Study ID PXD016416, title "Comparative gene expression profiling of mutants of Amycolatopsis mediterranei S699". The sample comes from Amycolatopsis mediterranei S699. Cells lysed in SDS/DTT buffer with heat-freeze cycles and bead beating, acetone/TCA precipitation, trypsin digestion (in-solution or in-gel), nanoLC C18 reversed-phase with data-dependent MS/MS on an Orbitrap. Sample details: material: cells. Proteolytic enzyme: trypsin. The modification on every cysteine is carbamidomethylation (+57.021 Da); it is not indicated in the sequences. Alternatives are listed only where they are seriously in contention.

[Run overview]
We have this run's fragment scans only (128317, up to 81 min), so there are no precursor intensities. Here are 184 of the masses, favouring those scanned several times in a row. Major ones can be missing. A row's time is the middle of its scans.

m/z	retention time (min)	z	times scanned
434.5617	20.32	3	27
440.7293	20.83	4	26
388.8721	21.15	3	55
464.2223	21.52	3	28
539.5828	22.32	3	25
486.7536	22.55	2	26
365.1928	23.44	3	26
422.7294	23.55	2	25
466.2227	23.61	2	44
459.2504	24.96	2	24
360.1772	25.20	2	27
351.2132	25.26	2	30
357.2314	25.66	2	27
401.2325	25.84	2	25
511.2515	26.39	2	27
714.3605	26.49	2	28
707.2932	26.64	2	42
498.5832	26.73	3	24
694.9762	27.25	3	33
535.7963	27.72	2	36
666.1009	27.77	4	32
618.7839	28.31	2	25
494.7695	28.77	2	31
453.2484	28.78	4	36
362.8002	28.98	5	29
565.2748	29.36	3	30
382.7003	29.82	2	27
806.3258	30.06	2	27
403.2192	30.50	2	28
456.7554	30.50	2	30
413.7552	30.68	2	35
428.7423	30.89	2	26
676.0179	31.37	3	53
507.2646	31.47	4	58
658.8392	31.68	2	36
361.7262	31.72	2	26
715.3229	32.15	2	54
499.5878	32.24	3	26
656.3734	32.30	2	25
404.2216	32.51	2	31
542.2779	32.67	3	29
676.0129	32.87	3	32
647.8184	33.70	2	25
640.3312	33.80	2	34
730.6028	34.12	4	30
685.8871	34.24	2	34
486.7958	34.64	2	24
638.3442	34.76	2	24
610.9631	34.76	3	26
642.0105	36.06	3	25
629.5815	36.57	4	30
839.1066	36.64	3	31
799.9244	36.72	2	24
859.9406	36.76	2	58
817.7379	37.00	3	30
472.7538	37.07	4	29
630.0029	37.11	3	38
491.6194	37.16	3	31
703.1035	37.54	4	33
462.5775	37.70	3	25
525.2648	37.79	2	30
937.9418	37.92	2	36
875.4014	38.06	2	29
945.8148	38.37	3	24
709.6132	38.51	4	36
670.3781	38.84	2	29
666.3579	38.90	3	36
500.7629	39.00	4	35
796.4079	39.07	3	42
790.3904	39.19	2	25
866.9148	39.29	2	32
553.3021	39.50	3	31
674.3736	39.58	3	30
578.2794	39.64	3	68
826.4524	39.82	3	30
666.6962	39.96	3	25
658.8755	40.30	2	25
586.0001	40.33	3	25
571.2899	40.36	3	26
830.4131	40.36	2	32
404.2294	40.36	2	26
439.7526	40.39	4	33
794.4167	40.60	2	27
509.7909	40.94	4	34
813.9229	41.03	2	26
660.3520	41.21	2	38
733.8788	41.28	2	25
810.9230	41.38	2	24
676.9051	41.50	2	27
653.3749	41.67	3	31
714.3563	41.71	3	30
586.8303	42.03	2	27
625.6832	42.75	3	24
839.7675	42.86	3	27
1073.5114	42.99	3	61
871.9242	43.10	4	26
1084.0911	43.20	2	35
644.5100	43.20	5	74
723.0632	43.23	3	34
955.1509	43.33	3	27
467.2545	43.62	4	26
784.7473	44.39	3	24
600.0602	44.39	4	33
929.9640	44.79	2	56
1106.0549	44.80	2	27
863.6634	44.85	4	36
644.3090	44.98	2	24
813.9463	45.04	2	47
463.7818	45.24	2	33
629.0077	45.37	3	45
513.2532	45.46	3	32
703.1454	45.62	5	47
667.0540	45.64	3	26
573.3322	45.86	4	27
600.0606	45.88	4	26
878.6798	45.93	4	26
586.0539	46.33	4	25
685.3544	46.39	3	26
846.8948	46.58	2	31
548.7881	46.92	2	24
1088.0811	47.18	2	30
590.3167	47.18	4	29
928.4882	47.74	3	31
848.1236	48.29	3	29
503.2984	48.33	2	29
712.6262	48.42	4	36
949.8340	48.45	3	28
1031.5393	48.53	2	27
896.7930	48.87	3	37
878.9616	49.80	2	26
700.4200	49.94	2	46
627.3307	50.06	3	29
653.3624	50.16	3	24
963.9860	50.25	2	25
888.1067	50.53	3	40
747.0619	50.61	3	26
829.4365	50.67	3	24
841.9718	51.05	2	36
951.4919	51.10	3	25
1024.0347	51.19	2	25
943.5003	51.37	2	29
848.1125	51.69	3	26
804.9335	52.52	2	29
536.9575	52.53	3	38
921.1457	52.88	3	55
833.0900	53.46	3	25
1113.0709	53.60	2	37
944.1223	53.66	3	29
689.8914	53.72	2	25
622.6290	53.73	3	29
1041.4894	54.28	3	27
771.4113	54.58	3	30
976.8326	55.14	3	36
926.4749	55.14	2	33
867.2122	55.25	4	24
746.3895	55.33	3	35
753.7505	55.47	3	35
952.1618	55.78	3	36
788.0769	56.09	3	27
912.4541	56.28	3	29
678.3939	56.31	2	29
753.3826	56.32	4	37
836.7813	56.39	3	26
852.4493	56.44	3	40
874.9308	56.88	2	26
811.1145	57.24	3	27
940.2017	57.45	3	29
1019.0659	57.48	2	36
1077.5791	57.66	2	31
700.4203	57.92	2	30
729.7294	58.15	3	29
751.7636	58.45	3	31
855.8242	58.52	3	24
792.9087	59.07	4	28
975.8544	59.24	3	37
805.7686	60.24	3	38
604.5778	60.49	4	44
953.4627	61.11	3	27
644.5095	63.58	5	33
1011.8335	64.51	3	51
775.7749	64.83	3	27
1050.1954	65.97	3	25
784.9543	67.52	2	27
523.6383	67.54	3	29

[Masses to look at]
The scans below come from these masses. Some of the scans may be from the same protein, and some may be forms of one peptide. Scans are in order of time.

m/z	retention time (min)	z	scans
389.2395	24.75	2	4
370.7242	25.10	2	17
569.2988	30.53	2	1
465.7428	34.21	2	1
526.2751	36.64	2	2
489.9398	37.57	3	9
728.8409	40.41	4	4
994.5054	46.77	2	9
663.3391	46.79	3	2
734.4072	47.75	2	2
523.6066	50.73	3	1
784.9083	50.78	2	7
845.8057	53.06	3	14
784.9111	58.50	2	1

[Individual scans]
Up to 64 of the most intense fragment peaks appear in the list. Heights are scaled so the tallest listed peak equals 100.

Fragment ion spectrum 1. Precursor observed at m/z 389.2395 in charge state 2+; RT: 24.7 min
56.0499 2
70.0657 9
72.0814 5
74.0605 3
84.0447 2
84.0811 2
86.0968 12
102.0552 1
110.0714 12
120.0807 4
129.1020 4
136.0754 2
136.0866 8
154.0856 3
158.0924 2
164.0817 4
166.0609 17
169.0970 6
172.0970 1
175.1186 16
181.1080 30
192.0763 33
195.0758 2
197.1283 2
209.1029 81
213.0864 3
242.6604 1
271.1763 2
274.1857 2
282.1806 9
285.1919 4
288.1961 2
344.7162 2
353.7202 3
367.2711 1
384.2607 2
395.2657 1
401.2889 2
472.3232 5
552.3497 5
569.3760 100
Peak assignments: immonium P (70.07) | immonium L/I (86.10) | immonium H (110.07) | y1-NH3 (158.09) | int PA (169.10) | y1 (175.12) | a2 (181.11) | b2 (209.10) | y2-NH3 (271.18) | int PAI (282.18) | y5²⁺ (285.19) | y6²⁺ (353.72) | y3-NH3 (384.26) | int PAII (395.27) | y3 (401.29) | y4 (472.32) | y5-NH3 (552.35) | y5 (569.38)
Call: AHPAIIR (confidence 99%)
From: Bifunctional aldehyde dehydrogenase/enoyl-CoA hydratase (RAM_07940, A0A9R0U6Z7)

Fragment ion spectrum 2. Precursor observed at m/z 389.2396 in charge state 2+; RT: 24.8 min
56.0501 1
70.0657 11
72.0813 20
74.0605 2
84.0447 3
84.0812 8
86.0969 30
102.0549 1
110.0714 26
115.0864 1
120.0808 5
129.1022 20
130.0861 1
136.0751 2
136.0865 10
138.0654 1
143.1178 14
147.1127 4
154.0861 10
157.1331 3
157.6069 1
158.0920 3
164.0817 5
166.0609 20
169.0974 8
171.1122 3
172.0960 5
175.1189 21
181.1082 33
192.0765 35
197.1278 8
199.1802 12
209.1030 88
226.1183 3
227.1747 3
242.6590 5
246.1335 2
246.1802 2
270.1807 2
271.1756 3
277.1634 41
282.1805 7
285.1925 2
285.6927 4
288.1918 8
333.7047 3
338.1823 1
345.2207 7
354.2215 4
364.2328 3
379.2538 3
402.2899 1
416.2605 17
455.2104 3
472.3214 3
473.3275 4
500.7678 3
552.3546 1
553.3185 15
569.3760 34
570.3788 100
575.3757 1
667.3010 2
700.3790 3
Same precursor as scan 1 and at about the same time. Recurring here: scan 1's b2, y1, y4, y5 and y5²⁺.
Peak assignments: immonium P (70.07) | immonium L/I (86.10) | immonium H (110.07) | y1-NH3 (158.09) | y1 (175.12) | a2 (181.11) | b2 (209.10) | y2-NH3 (271.18) | int PAI (282.18) | y5²⁺ (285.19) | y4 (472.32) | y5-NH3 (552.35) | y5 (569.38)
Call: AHPAIIR (confidence 85%)
From: Bifunctional aldehyde dehydrogenase/enoyl-CoA hydratase (RAM_07940, A0A9R0U6Z7)

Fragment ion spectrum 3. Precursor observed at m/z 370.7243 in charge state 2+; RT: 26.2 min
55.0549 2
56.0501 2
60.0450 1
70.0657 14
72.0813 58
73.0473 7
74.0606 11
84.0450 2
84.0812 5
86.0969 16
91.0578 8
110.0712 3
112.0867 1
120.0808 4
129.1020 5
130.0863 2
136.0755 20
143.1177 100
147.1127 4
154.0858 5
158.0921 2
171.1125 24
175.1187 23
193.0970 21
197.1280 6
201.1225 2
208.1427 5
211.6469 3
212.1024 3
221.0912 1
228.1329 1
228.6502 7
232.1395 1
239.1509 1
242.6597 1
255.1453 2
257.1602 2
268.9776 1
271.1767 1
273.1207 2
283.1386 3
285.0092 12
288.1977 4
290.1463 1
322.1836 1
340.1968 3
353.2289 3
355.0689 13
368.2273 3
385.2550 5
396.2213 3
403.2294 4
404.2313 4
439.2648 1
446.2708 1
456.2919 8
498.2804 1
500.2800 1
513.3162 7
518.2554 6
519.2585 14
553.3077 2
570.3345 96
Peak assignments: immonium P (70.07) | immonium V (72.08) | immonium L/I (86.10) | immonium R-NH3 (112.09) | a2 (143.12) | y1-NH3 (158.09) | b2 (171.11) | y1 (175.12) | int GGP (212.10) | b3 (228.13) | y4²⁺ (228.65) | y5²⁺ (257.16) | y2-NH3 (271.18) | int GGPA (283.14) | y4-NH3 (439.26) | y4 (456.29) | y5 (513.32) | y6-NH3 (553.31) | y6 (570.33)
Call: AVGGPALR (confidence 98%)
From: Bifunctional aldehyde dehydrogenase/enoyl-CoA hydratase (RAM_07940, A0A9R0U6Z7)

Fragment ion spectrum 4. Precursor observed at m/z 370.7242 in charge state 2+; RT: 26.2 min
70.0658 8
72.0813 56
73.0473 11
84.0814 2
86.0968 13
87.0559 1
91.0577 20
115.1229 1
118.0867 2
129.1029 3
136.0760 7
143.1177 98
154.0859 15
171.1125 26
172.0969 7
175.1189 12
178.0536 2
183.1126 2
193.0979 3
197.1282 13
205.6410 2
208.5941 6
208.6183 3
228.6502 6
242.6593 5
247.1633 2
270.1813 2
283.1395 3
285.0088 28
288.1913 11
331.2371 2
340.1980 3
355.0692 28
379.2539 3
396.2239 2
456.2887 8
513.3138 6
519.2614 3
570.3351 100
The same precursor as scan 3 and at about the same time. Recurring here: scan 3's b2, y1, y4, y4²⁺, y5 and y6.
Peak assignments: immonium P (70.07) | immonium V (72.08) | immonium L/I (86.10) | a2 (143.12) | b2 (171.11) | y1 (175.12) | y4²⁺ (228.65) | int GGPA (283.14) | y4 (456.29) | y5 (513.31) | y6 (570.34)
Call: AVGGPALR (confidence 90%)
From: Bifunctional aldehyde dehydrogenase/enoyl-CoA hydratase (RAM_07940, A0A9R0U6Z7)

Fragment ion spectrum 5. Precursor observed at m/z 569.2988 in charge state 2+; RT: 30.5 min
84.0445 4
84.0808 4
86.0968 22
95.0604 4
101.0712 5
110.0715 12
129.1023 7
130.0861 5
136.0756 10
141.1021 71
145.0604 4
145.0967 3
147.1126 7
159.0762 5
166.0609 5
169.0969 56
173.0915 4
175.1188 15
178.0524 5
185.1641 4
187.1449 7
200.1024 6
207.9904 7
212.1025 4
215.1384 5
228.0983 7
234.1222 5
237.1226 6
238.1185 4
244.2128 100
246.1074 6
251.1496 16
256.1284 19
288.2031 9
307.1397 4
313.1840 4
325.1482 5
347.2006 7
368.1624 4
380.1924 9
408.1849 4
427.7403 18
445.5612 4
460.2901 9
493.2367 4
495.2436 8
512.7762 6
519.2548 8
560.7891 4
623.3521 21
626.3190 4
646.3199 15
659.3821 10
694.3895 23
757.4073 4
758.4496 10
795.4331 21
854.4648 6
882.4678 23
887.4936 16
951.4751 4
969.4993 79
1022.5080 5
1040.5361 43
Peak assignments: immonium L/I (86.10) | immonium Y (136.08) | a2 (141.10) | int TA-CO (145.10) | int AS (159.08) | b2 (169.10) | int TA (173.09) | y1 (175.12) | int LT-CO (187.14) | int LT (215.14) | int ASS-H2O (228.10) | b3-H2O (238.12) | int ASS (246.11) | b3 (256.13) | b4-H2O (325.15) | y3 (347.20) | y4 (460.29) | p-NH3²⁺ (560.79) | y5 (623.35) | y6 (694.39) | y7 (795.43) | y8 (882.47) | y9 (969.50) | y10 (1040.54)
Call: PASSTAYLTAR (confidence 99%)
From: Bifunctional aldehyde dehydrogenase/enoyl-CoA hydratase (RAM_07940, A0A9R0U6Z7)

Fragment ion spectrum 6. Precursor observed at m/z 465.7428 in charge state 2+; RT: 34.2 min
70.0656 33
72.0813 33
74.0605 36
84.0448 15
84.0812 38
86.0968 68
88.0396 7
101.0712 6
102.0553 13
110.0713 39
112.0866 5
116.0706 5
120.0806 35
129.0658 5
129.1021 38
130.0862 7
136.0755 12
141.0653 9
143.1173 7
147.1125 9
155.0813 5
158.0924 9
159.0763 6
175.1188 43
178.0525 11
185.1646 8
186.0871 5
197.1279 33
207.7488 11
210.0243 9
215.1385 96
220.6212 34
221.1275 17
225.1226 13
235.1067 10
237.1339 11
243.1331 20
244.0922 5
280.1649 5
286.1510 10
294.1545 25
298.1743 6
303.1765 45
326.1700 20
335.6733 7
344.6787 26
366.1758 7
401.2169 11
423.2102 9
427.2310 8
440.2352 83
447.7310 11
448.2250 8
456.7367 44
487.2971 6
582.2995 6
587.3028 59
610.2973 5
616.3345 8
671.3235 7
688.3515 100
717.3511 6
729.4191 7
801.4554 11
Peak assignments: immonium T (74.06) | immonium E-H2O (84.04) | immonium L/I (86.10) | immonium Q (101.07) | a1 (102.06) | immonium H (110.07) | immonium R-NH3 (112.09) | immonium F (120.08) | y1-NH3 (158.09) | y1 (175.12) | a2 (215.14) | b2-H2O (225.12) | b2 (243.13) | y2-NH3 (286.15) | y4²⁺ (294.15) | y2 (303.18) | b3-H2O (326.17) | y5-H2O²⁺ (335.67) | y5²⁺ (344.68) | y6²⁺ (401.22) | y3-NH3 (423.21) | y3 (440.24) | p-H2O²⁺ (456.74) | y4 (587.30) | b5-H2O (610.30) | y5-NH3 (671.32) | y5 (688.35)
Call: ELTFHQR (confidence 99%)
From: Bifunctional aldehyde dehydrogenase/enoyl-CoA hydratase (RAM_07940, A0A9R0U6Z7)

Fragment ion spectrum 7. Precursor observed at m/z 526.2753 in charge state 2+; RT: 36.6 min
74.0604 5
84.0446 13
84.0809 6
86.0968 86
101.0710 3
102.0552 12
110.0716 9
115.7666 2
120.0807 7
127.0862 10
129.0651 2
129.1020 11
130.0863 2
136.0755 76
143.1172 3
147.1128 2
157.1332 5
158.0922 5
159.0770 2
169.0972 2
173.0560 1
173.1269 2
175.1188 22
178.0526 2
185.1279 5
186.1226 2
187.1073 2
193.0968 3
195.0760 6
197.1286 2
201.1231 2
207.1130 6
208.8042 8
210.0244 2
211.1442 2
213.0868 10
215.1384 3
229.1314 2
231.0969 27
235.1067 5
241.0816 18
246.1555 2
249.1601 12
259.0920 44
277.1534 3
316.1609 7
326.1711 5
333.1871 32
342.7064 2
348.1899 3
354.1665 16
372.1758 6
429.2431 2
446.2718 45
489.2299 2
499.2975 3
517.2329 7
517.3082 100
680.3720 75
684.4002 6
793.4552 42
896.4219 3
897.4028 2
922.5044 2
Peak assignments: immonium E-H2O (84.04) | immonium L/I (86.10) | a1 (102.06) | immonium Y (136.08) | int AL-CO (157.13) | y1-NH3 (158.09) | int SA (159.08) | int LS-CO (173.13) | y1 (175.12) | int AL (185.13) | int LS (201.12) | int YA-CO (207.11) | y2-NH3 (229.13) | a2 (231.10) | int YA (235.11) | b2-H2O (241.08) | y2 (246.16) | int LY-CO (249.16) | b2 (259.09) | int LY (277.15) | y3-NH3 (316.16) | y3 (333.19) | int LYA (348.19) | b3-H2O (354.17) | b3 (372.18) | y4-NH3 (429.24) | y4 (446.27) | y5-H2O (499.30) | b4-H2O (517.23) | y5 (517.31) | y6 (680.37) | y7 (793.46) | y8 (922.50)
Call: EELYALSAR (confidence 99%)
From: Bifunctional aldehyde dehydrogenase/enoyl-CoA hydratase (RAM_07940, A0A9R0U6Z7)

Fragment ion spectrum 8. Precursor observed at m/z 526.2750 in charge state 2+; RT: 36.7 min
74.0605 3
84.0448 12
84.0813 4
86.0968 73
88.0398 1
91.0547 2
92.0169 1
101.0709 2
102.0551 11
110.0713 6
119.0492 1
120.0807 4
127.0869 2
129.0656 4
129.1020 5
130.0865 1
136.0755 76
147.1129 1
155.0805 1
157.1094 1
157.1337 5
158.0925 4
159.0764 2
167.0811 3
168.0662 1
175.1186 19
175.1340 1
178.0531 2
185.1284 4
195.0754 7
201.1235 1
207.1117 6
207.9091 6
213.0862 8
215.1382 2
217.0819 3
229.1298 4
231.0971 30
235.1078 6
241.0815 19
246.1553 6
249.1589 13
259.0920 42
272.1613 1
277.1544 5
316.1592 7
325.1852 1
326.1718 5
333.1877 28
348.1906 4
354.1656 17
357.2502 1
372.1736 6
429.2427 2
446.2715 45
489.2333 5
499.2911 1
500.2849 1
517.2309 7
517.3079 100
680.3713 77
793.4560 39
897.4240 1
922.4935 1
Same precursor as scan 7 and at about the same time. Shared peaks include scan 7's y1, y2, y3, y4, y5, y6, y7 and y8.
Peak assignments: immonium E-H2O (84.04) | immonium L/I (86.10) | a1 (102.06) | immonium Y (136.08) | y1-H2O (157.11) | int AL-CO (157.13) | y1-NH3 (158.09) | int SA (159.08) | y1 (175.12) | int AL (185.13) | int LS (201.12) | int YA-CO (207.11) | y2-NH3 (229.13) | a2 (231.10) | int YA (235.11) | b2-H2O (241.08) | y2 (246.16) | int LY-CO (249.16) | b2 (259.09) | int ALS (272.16) | int LY (277.15) | y3-NH3 (316.16) | y3 (333.19) | int LYA (348.19) | b3-H2O (354.17) | b3 (372.17) | y4-NH3 (429.24) | y4 (446.27) | y5-NH3 (500.28) | b4-H2O (517.23) | y5 (517.31) | y6 (680.37) | y7 (793.46) | y8 (922.49)
Call: EELYALSAR (confidence 99%)
From: Bifunctional aldehyde dehydrogenase/enoyl-CoA hydratase (RAM_07940, A0A9R0U6Z7)

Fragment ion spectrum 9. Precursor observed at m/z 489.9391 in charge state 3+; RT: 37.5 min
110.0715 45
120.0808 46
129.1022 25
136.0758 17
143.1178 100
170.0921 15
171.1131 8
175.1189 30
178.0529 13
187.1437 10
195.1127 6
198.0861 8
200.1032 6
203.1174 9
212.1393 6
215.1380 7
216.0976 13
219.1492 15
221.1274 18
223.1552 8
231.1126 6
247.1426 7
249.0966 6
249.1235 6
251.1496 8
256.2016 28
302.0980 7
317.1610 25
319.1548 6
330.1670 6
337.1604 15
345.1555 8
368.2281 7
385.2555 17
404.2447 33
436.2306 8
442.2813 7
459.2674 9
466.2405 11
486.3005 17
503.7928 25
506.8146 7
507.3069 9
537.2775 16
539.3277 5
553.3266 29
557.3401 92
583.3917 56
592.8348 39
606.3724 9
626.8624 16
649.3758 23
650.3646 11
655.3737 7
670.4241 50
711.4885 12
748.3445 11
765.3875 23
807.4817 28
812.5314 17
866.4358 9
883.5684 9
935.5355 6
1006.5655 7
Peak assignments: immonium H (110.07) | immonium F (120.08) | int VA-CO (143.12) | int VA (171.11) | y1 (175.12) | b3-H2O (198.09) | int AQ (200.10) | b3 (216.10) | int FV-CO (219.15) | int TF-CO (221.13) | int HI-CO (223.16) | int TF-H2O (231.11) | int FV (247.14) | int TF (249.12) | int HI (251.15) | int AQH (337.16) | b4-H2O (345.16) | y3-NH3 (368.23) | y3 (385.26) | y7²⁺ (404.24) | int VAQH (436.23) | y8-H2O²⁺ (459.27) | y4 (486.30) | y9²⁺ (503.79) | y5-H2O (539.33) | y10²⁺ (553.33) | y5 (557.34) | y11²⁺ (626.86) | y6 (670.42) | y7 (807.48) | y8 (935.54)
Call: GGTFVAQHIATPLR (confidence 99%)
From: Bifunctional aldehyde dehydrogenase/enoyl-CoA hydratase (RAM_07940, A0A9R0U6Z7)

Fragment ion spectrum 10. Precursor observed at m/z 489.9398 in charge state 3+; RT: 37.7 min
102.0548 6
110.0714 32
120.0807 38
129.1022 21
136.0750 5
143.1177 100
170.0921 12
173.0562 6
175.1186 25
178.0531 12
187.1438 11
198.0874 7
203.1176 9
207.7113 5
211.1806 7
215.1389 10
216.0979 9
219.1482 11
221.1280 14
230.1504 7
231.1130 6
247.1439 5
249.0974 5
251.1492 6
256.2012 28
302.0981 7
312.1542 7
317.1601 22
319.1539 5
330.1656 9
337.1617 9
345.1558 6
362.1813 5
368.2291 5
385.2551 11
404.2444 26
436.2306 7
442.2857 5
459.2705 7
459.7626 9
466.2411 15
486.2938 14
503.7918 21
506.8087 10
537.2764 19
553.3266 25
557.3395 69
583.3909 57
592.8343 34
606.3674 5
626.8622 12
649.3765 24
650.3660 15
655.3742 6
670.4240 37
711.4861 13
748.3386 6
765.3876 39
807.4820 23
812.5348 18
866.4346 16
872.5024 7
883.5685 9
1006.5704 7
Same precursor as scan 9 and at about the same time. The peaks in common include that scan's y3, y5, y6, y7, y7²⁺, y9²⁺, y10²⁺ and y11²⁺.
Peak assignments: immonium H (110.07) | immonium F (120.08) | y1 (175.12) | b3-H2O (198.09) | b3 (216.10) | int AQH (337.16) | b4-H2O (345.16) | y3-NH3 (368.23) | y3 (385.26) | y7²⁺ (404.24) | int VAQH (436.23) | y8-H2O²⁺ (459.27) | y8-NH3²⁺ (459.76) | y9²⁺ (503.79) | y10²⁺ (553.33) | y5 (557.34) | y11²⁺ (626.86) | y6 (670.42) | y7 (807.48) | y9 (1006.57)
Call: GGTFVAQHIATPLR (confidence 99%)
From: Bifunctional aldehyde dehydrogenase/enoyl-CoA hydratase (RAM_07940, A0A9R0U6Z7)

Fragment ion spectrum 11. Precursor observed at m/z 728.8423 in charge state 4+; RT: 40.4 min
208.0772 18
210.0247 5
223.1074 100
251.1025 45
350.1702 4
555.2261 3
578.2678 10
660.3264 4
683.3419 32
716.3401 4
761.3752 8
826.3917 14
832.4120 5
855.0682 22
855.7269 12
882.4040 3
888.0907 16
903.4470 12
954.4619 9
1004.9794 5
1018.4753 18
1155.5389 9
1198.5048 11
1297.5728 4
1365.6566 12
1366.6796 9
Peak assignments: a2 (223.11) | b2 (251.10) | b3 (350.17) | y11²⁺ (578.27) | y6 (660.33) | y13²⁺ (683.34) | y7 (761.38) | y8 (832.41) | y25³⁺ (855.07) | y26³⁺ (888.09) | y9 (903.45) | y19²⁺ (954.46) | y20²⁺ (1004.98) | y10 (1018.48) | y11 (1155.54) | y13 (1365.66)
Call: SYVSGSWHTAADEGVPLHDAATGEEVAR (confidence 90%)
From: Bifunctional aldehyde dehydrogenase/enoyl-CoA hydratase (RAM_07940, A0A9R0U6Z7)

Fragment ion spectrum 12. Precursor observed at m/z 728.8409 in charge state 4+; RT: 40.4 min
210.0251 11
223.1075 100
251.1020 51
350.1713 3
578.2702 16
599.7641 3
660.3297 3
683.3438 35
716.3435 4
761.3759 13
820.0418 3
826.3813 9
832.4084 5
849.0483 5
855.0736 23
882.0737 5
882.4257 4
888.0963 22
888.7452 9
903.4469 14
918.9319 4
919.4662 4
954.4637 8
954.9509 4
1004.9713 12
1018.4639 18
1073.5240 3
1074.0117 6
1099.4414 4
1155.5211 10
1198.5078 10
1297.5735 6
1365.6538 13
The same precursor as scan 11 and at about the same time. Recurring here: scan 11's y11, y11²⁺, y13, y13²⁺, y19²⁺, y20²⁺, y25³⁺ and y26³⁺.
Peak assignments: a2 (223.11) | b2 (251.10) | b3 (350.17) | y11²⁺ (578.27) | y6 (660.33) | y13²⁺ (683.34) | y7 (761.38) | y8 (832.41) | y25³⁺ (855.07) | y26³⁺ (888.10) | y9 (903.45) | y18²⁺ (918.93) | y19²⁺ (954.46) | y20²⁺ (1004.97) | y10 (1018.46) | y21²⁺ (1073.52) | y11 (1155.52) | y13 (1365.65)
Call: SYVSGSWHTAADEGVPLHDAATGEEVAR (confidence 90%)
From: Bifunctional aldehyde dehydrogenase/enoyl-CoA hydratase (RAM_07940, A0A9R0U6Z7)

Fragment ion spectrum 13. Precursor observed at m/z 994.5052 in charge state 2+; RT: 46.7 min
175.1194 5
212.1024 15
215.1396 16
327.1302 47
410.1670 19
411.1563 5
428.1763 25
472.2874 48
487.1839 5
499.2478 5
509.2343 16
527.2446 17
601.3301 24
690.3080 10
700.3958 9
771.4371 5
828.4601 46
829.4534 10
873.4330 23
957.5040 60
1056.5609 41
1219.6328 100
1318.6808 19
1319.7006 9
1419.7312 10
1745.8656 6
Peak assignments: y1 (175.12) | int PN (212.10) | a2 (215.14) | int PND (327.13) | int PNDT (428.18) | y4 (472.29) | int PNDTV (527.24) | y5 (601.33) | int PNDTVY (690.31) | y6 (700.40) | y7 (771.44) | y8 (828.46) | y16²⁺ (873.43) | y9 (957.50) | y10 (1056.56) | y11 (1219.63) | y12 (1318.68) | y13 (1419.73) | y16 (1745.87)
Call: ELPNDTVYVEGAVEPLSR (confidence 99%)
From: Bifunctional aldehyde dehydrogenase/enoyl-CoA hydratase (RAM_07940, A0A9R0U6Z7)

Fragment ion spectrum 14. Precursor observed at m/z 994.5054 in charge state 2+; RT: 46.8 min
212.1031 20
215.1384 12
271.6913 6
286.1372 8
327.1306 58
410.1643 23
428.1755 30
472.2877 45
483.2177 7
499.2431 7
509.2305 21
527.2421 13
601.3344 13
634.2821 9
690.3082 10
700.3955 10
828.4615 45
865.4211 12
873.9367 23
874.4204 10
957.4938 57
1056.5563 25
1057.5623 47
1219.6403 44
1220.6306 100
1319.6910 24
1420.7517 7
Same precursor as scan 13 and at about the same time. Recurring here: scan 13's y4, y5, y6, y8, y9, y10 and y11.
Peak assignments: a2 (215.14) | int VEG (286.14) | int PND (327.13) | int PNDT (428.18) | y4 (472.29) | int PNDTV (527.24) | y5 (601.33) | int PNDTVY (690.31) | y6 (700.40) | y8 (828.46) | y9 (957.49) | y10 (1056.56) | y11 (1219.64)
Call: ELPNDTVYVEGAVEPLSR (confidence 90%)
From: Bifunctional aldehyde dehydrogenase/enoyl-CoA hydratase (RAM_07940, A0A9R0U6Z7)

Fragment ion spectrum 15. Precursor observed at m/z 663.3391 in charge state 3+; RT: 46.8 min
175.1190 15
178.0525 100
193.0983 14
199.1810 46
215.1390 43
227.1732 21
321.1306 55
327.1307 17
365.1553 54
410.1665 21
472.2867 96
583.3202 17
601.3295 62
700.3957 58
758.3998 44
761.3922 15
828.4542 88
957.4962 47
Same neutral mass as scan 13, at another charge and at about the same time. Recurring here: scan 13's y1, y4, y5, y6, y8 and y9.
Peak assignments: y1 (175.12) | a2 (215.14) | int PND (327.13) | y4 (472.29) | y5-H2O (583.32) | y5 (601.33) | y6 (700.40) | y8 (828.45) | y9 (957.50)
Call: ELPNDTVYVEGAVEPLSR (confidence 90%)
From: Bifunctional aldehyde dehydrogenase/enoyl-CoA hydratase (RAM_07940, A0A9R0U6Z7)

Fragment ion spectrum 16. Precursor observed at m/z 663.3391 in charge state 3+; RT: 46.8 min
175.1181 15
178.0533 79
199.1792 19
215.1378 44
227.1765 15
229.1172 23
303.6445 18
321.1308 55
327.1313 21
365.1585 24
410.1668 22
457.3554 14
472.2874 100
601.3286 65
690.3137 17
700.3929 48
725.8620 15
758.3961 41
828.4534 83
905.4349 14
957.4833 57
The same precursor as scan 15 and at about the same time. Recurring here: scan 15's y1, y4, y5, y6, y8 and y9.
Peak assignments: y1 (175.12) | a2 (215.14) | int VE (229.12) | int PND (327.13) | y4 (472.29) | y5 (601.33) | y6 (700.39) | y8 (828.45) | y9 (957.48)
Call: ELPNDTVYVEGAVEPLSR (confidence 90%)
From: Bifunctional aldehyde dehydrogenase/enoyl-CoA hydratase (RAM_07940, A0A9R0U6Z7)

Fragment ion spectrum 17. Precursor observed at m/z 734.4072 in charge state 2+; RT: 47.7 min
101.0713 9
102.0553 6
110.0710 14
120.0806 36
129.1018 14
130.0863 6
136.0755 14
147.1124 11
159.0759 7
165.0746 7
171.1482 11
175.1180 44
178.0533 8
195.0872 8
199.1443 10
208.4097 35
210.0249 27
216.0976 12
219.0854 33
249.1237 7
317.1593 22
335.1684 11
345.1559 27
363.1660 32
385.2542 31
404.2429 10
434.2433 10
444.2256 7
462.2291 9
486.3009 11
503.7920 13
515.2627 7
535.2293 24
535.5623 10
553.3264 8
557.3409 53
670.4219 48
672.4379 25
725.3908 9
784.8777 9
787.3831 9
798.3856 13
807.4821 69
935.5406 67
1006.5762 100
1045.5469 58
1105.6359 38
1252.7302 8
Same neutral mass as scan 10, at another charge, but 10 min later. The peaks in common include scan 10's y3, y5, y6, y7, y7²⁺, y9, y9²⁺ and y10²⁺.
Peak assignments: immonium Q (101.07) | immonium H (110.07) | immonium F (120.08) | int GT (159.08) | y1 (175.12) | b3 (216.10) | int TF (249.12) | a4 (335.17) | b4-H2O (345.16) | b4 (363.17) | y3 (385.25) | y7²⁺ (404.24) | b5-H2O (444.23) | b5 (462.23) | y4 (486.30) | y9²⁺ (503.79) | b6-H2O (515.26) | y10²⁺ (553.33) | y5 (557.34) | y6 (670.42) | p-H2O²⁺ (725.39) | b8 (798.39) | y7 (807.48) | y8 (935.54) | y9 (1006.58) | y10 (1105.64)
Call: GGTFVAQHIATPLR (confidence 99%)
From: Bifunctional aldehyde dehydrogenase/enoyl-CoA hydratase (RAM_07940, A0A9R0U6Z7)

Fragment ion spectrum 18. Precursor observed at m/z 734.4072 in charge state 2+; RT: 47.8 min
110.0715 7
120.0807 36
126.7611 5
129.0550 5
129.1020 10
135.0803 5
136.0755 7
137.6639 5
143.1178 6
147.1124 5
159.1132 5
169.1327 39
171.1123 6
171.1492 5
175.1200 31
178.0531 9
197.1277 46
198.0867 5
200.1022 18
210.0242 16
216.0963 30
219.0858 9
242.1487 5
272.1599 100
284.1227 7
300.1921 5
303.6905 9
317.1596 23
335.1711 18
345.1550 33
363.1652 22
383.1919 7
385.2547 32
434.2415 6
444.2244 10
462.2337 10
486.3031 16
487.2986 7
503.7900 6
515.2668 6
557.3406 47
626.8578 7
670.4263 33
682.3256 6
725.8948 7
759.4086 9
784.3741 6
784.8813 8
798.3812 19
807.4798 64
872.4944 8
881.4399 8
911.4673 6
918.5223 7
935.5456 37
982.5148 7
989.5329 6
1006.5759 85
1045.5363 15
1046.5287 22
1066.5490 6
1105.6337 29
Same precursor as scan 17 and at about the same time. Recurring here: that scan's y4, y5, y6, y7, y8, y9, y9²⁺ and y10.
Peak assignments: immonium H (110.07) | immonium F (120.08) | int VA-CO (143.12) | int VA (171.11) | y1 (175.12) | b3-H2O (198.09) | int AQ (200.10) | b3 (216.10) | a4 (335.17) | b4-H2O (345.16) | b4 (363.17) | y3 (385.25) | a5 (434.24) | b5-H2O (444.22) | b5 (462.23) | y4 (486.30) | y9²⁺ (503.79) | b6-H2O (515.27) | y5 (557.34) | y11²⁺ (626.86) | y6 (670.43) | p-NH3²⁺ (725.89) | b8 (798.38) | y7 (807.48) | b9 (911.47) | y8-NH3 (918.52) | y8 (935.55) | b10 (982.51) | y9 (1006.58) | b11-NH3 (1066.55) | y10 (1105.63)
Call: GGTFVAQHIATPLR (confidence 99%)
From: Bifunctional aldehyde dehydrogenase/enoyl-CoA hydratase (RAM_07940, A0A9R0U6Z7)

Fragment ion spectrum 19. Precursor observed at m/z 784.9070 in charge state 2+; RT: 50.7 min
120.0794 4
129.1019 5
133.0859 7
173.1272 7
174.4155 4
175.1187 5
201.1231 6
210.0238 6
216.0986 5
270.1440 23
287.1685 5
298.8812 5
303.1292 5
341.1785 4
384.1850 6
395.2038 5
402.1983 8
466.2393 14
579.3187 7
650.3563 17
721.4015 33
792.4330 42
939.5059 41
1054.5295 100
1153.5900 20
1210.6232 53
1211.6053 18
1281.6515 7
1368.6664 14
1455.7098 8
Peak assignments: immonium F (120.08) | a2 (173.13) | y1 (175.12) | b2 (201.12) | int SAG (216.10) | b3-H2O (270.14) | int SSAG (303.13) | b4-H2O (341.18) | y3 (395.20) | y4 (466.24) | y5 (579.32) | y6 (650.36) | y7 (721.40) | y8 (792.43) | y9 (939.51) | y10 (1054.53) | y11 (1153.59) | y12 (1210.62) | y13 (1281.65) | y14 (1368.67) | y15 (1455.71)
Call: ISSAGVDFAAALAYGR (confidence 99%)
From: Bifunctional aldehyde dehydrogenase/enoyl-CoA hydratase (RAM_07940, A0A9R0U6Z7)

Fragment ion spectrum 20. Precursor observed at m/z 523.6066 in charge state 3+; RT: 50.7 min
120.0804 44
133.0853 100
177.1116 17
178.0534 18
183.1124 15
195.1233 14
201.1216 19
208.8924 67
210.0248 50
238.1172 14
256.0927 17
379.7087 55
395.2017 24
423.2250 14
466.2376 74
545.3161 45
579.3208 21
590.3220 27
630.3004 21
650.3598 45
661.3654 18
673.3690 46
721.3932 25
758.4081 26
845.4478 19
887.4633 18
Same neutral mass as scan 19, in a different charge state and at about the same time. The peaks in common include that scan's b2, y3, y4, y5, y6 and y7.
Peak assignments: immonium F (120.08) | b2-H2O (183.11) | b2 (201.12) | y3 (395.20) | y4 (466.24) | y5 (579.32) | b7 (630.30) | y6 (650.36) | y7 (721.39)
Call: ISSAGVDFAAALAYGR (confidence 90%)
From: Bifunctional aldehyde dehydrogenase/enoyl-CoA hydratase (RAM_07940, A0A9R0U6Z7)

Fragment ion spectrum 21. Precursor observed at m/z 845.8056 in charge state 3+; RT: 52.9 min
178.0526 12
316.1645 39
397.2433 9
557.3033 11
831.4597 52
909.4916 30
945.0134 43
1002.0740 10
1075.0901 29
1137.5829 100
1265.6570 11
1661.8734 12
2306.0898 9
Peak assignments: b3 (316.16) | int VPSL (397.24) | int PAFLAG (557.30) | y16²⁺ (831.46) | y18²⁺ (909.49) | y19²⁺ (945.01) | y21²⁺ (1075.09) | y11 (1137.58) | y12 (1265.66) | y16 (1661.87)
Call: FAPAFLAGVPSLVKPASSTAYLTAR (confidence 90%)
From: Bifunctional aldehyde dehydrogenase/enoyl-CoA hydratase (RAM_07940, A0A9R0U6Z7)

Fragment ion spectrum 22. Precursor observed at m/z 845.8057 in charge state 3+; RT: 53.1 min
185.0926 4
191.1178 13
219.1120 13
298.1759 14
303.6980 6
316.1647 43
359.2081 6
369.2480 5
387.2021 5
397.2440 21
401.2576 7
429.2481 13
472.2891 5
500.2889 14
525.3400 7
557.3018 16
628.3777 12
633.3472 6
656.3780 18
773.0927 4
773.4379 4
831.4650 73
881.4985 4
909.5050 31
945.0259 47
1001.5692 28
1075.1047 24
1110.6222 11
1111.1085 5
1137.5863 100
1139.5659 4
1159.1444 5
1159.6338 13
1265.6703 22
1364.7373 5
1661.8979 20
Same precursor as scan 21 and at about the same time. Recurring here: scan 21's b3, y11, y12, y16, y16²⁺, y18²⁺, y19²⁺ and y21²⁺.
Peak assignments: int PS (185.09) | a2 (191.12) | b2 (219.11) | int PSL (298.18) | b3 (316.16) | a4 (359.21) | b4 (387.20) | int VPSL (397.24) | int PAFL (429.25) | int PAFLA (500.29) | int PSLVK (525.34) | y12²⁺ (633.35) | y16²⁺ (831.47) | y18²⁺ (909.51) | y19²⁺ (945.03) | y20²⁺ (1001.57) | y21²⁺ (1075.10) | y22²⁺ (1110.62) | y11 (1137.59) | y23²⁺ (1159.14) | y12 (1265.67) | y13 (1364.74) | y16 (1661.90)
Call: FAPAFLAGVPSLVKPASSTAYLTAR (confidence 90%)
From: Bifunctional aldehyde dehydrogenase/enoyl-CoA hydratase (RAM_07940, A0A9R0U6Z7)

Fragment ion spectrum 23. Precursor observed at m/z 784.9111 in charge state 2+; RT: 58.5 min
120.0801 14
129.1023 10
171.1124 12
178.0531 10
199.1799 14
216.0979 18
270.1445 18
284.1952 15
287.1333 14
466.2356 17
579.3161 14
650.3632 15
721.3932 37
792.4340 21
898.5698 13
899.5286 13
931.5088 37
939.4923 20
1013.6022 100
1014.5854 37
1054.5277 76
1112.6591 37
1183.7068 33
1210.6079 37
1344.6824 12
The same precursor as scan 19, but 8 min later. Shared peaks include scan 19's y4, y5, y6, y7, y8, y9, y10 and y12.
Peak assignments: immonium F (120.08) | int SAG (216.10) | b3-H2O (270.14) | y4 (466.24) | y5 (579.32) | y6 (650.36) | y7 (721.39) | y8 (792.43) | y9 (939.49) | y10 (1054.53) | y12 (1210.61)
Call: ISSAGVDFAAALAYGR (confidence 99%)
From: Bifunctional aldehyde dehydrogenase/enoyl-CoA hydratase (RAM_07940, A0A9R0U6Z7)

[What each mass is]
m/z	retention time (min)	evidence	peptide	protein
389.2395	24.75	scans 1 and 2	AHPAIIR	Bifunctional aldehyde dehydrogenase/enoyl-CoA hydratase (A0A9R0U6Z7)
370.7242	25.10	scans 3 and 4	AVGGPALR	Bifunctional aldehyde dehydrogenase/enoyl-CoA hydratase (A0A9R0U6Z7)
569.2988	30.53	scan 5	PASSTAYLTAR	Bifunctional aldehyde dehydrogenase/enoyl-CoA hydratase (A0A9R0U6Z7)
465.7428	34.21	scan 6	ELTFHQR	Bifunctional aldehyde dehydrogenase/enoyl-CoA hydratase (A0A9R0U6Z7)
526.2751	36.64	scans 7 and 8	EELYALSAR	Bifunctional aldehyde dehydrogenase/enoyl-CoA hydratase (A0A9R0U6Z7)
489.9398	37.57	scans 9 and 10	GGTFVAQHIATPLR	Bifunctional aldehyde dehydrogenase/enoyl-CoA hydratase (A0A9R0U6Z7)
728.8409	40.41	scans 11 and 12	SYVSGSWHTAADEGVPLHDAATGEEVAR	Bifunctional aldehyde dehydrogenase/enoyl-CoA hydratase (A0A9R0U6Z7)
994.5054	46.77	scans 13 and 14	ELPNDTVYVEGAVEPLSR	Bifunctional aldehyde dehydrogenase/enoyl-CoA hydratase (A0A9R0U6Z7)
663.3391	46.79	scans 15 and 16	ELPNDTVYVEGAVEPLSR	Bifunctional aldehyde dehydrogenase/enoyl-CoA hydratase (A0A9R0U6Z7)
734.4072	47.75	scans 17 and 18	GGTFVAQHIATPLR	Bifunctional aldehyde dehydrogenase/enoyl-CoA hydratase (A0A9R0U6Z7)
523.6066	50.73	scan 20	ISSAGVDFAAALAYGR	Bifunctional aldehyde dehydrogenase/enoyl-CoA hydratase (A0A9R0U6Z7)
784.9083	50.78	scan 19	ISSAGVDFAAALAYGR	Bifunctional aldehyde dehydrogenase/enoyl-CoA hydratase (A0A9R0U6Z7)
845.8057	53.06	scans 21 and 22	FAPAFLAGVPSLVKPASSTAYLTAR	Bifunctional aldehyde dehydrogenase/enoyl-CoA hydratase (A0A9R0U6Z7)
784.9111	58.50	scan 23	ISSAGVDFAAALAYGR	Bifunctional aldehyde dehydrogenase/enoyl-CoA hydratase (A0A9R0U6Z7)

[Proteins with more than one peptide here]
- Scans 1, 2, 3, 4, 5, 6, 7, 8, 9, 10, 11, 12, 13, 14, 15, 16, 17, 18, 19, 20, 21, 22 and 23: 10 peptides of Bifunctional aldehyde dehydrogenase/enoyl-CoA hydratase (RAM_07940, A0A9R0U6Z7). These scans cover residues 6-64, 80-88, 117-148, 168-192 and 242-248 of its 675 residues.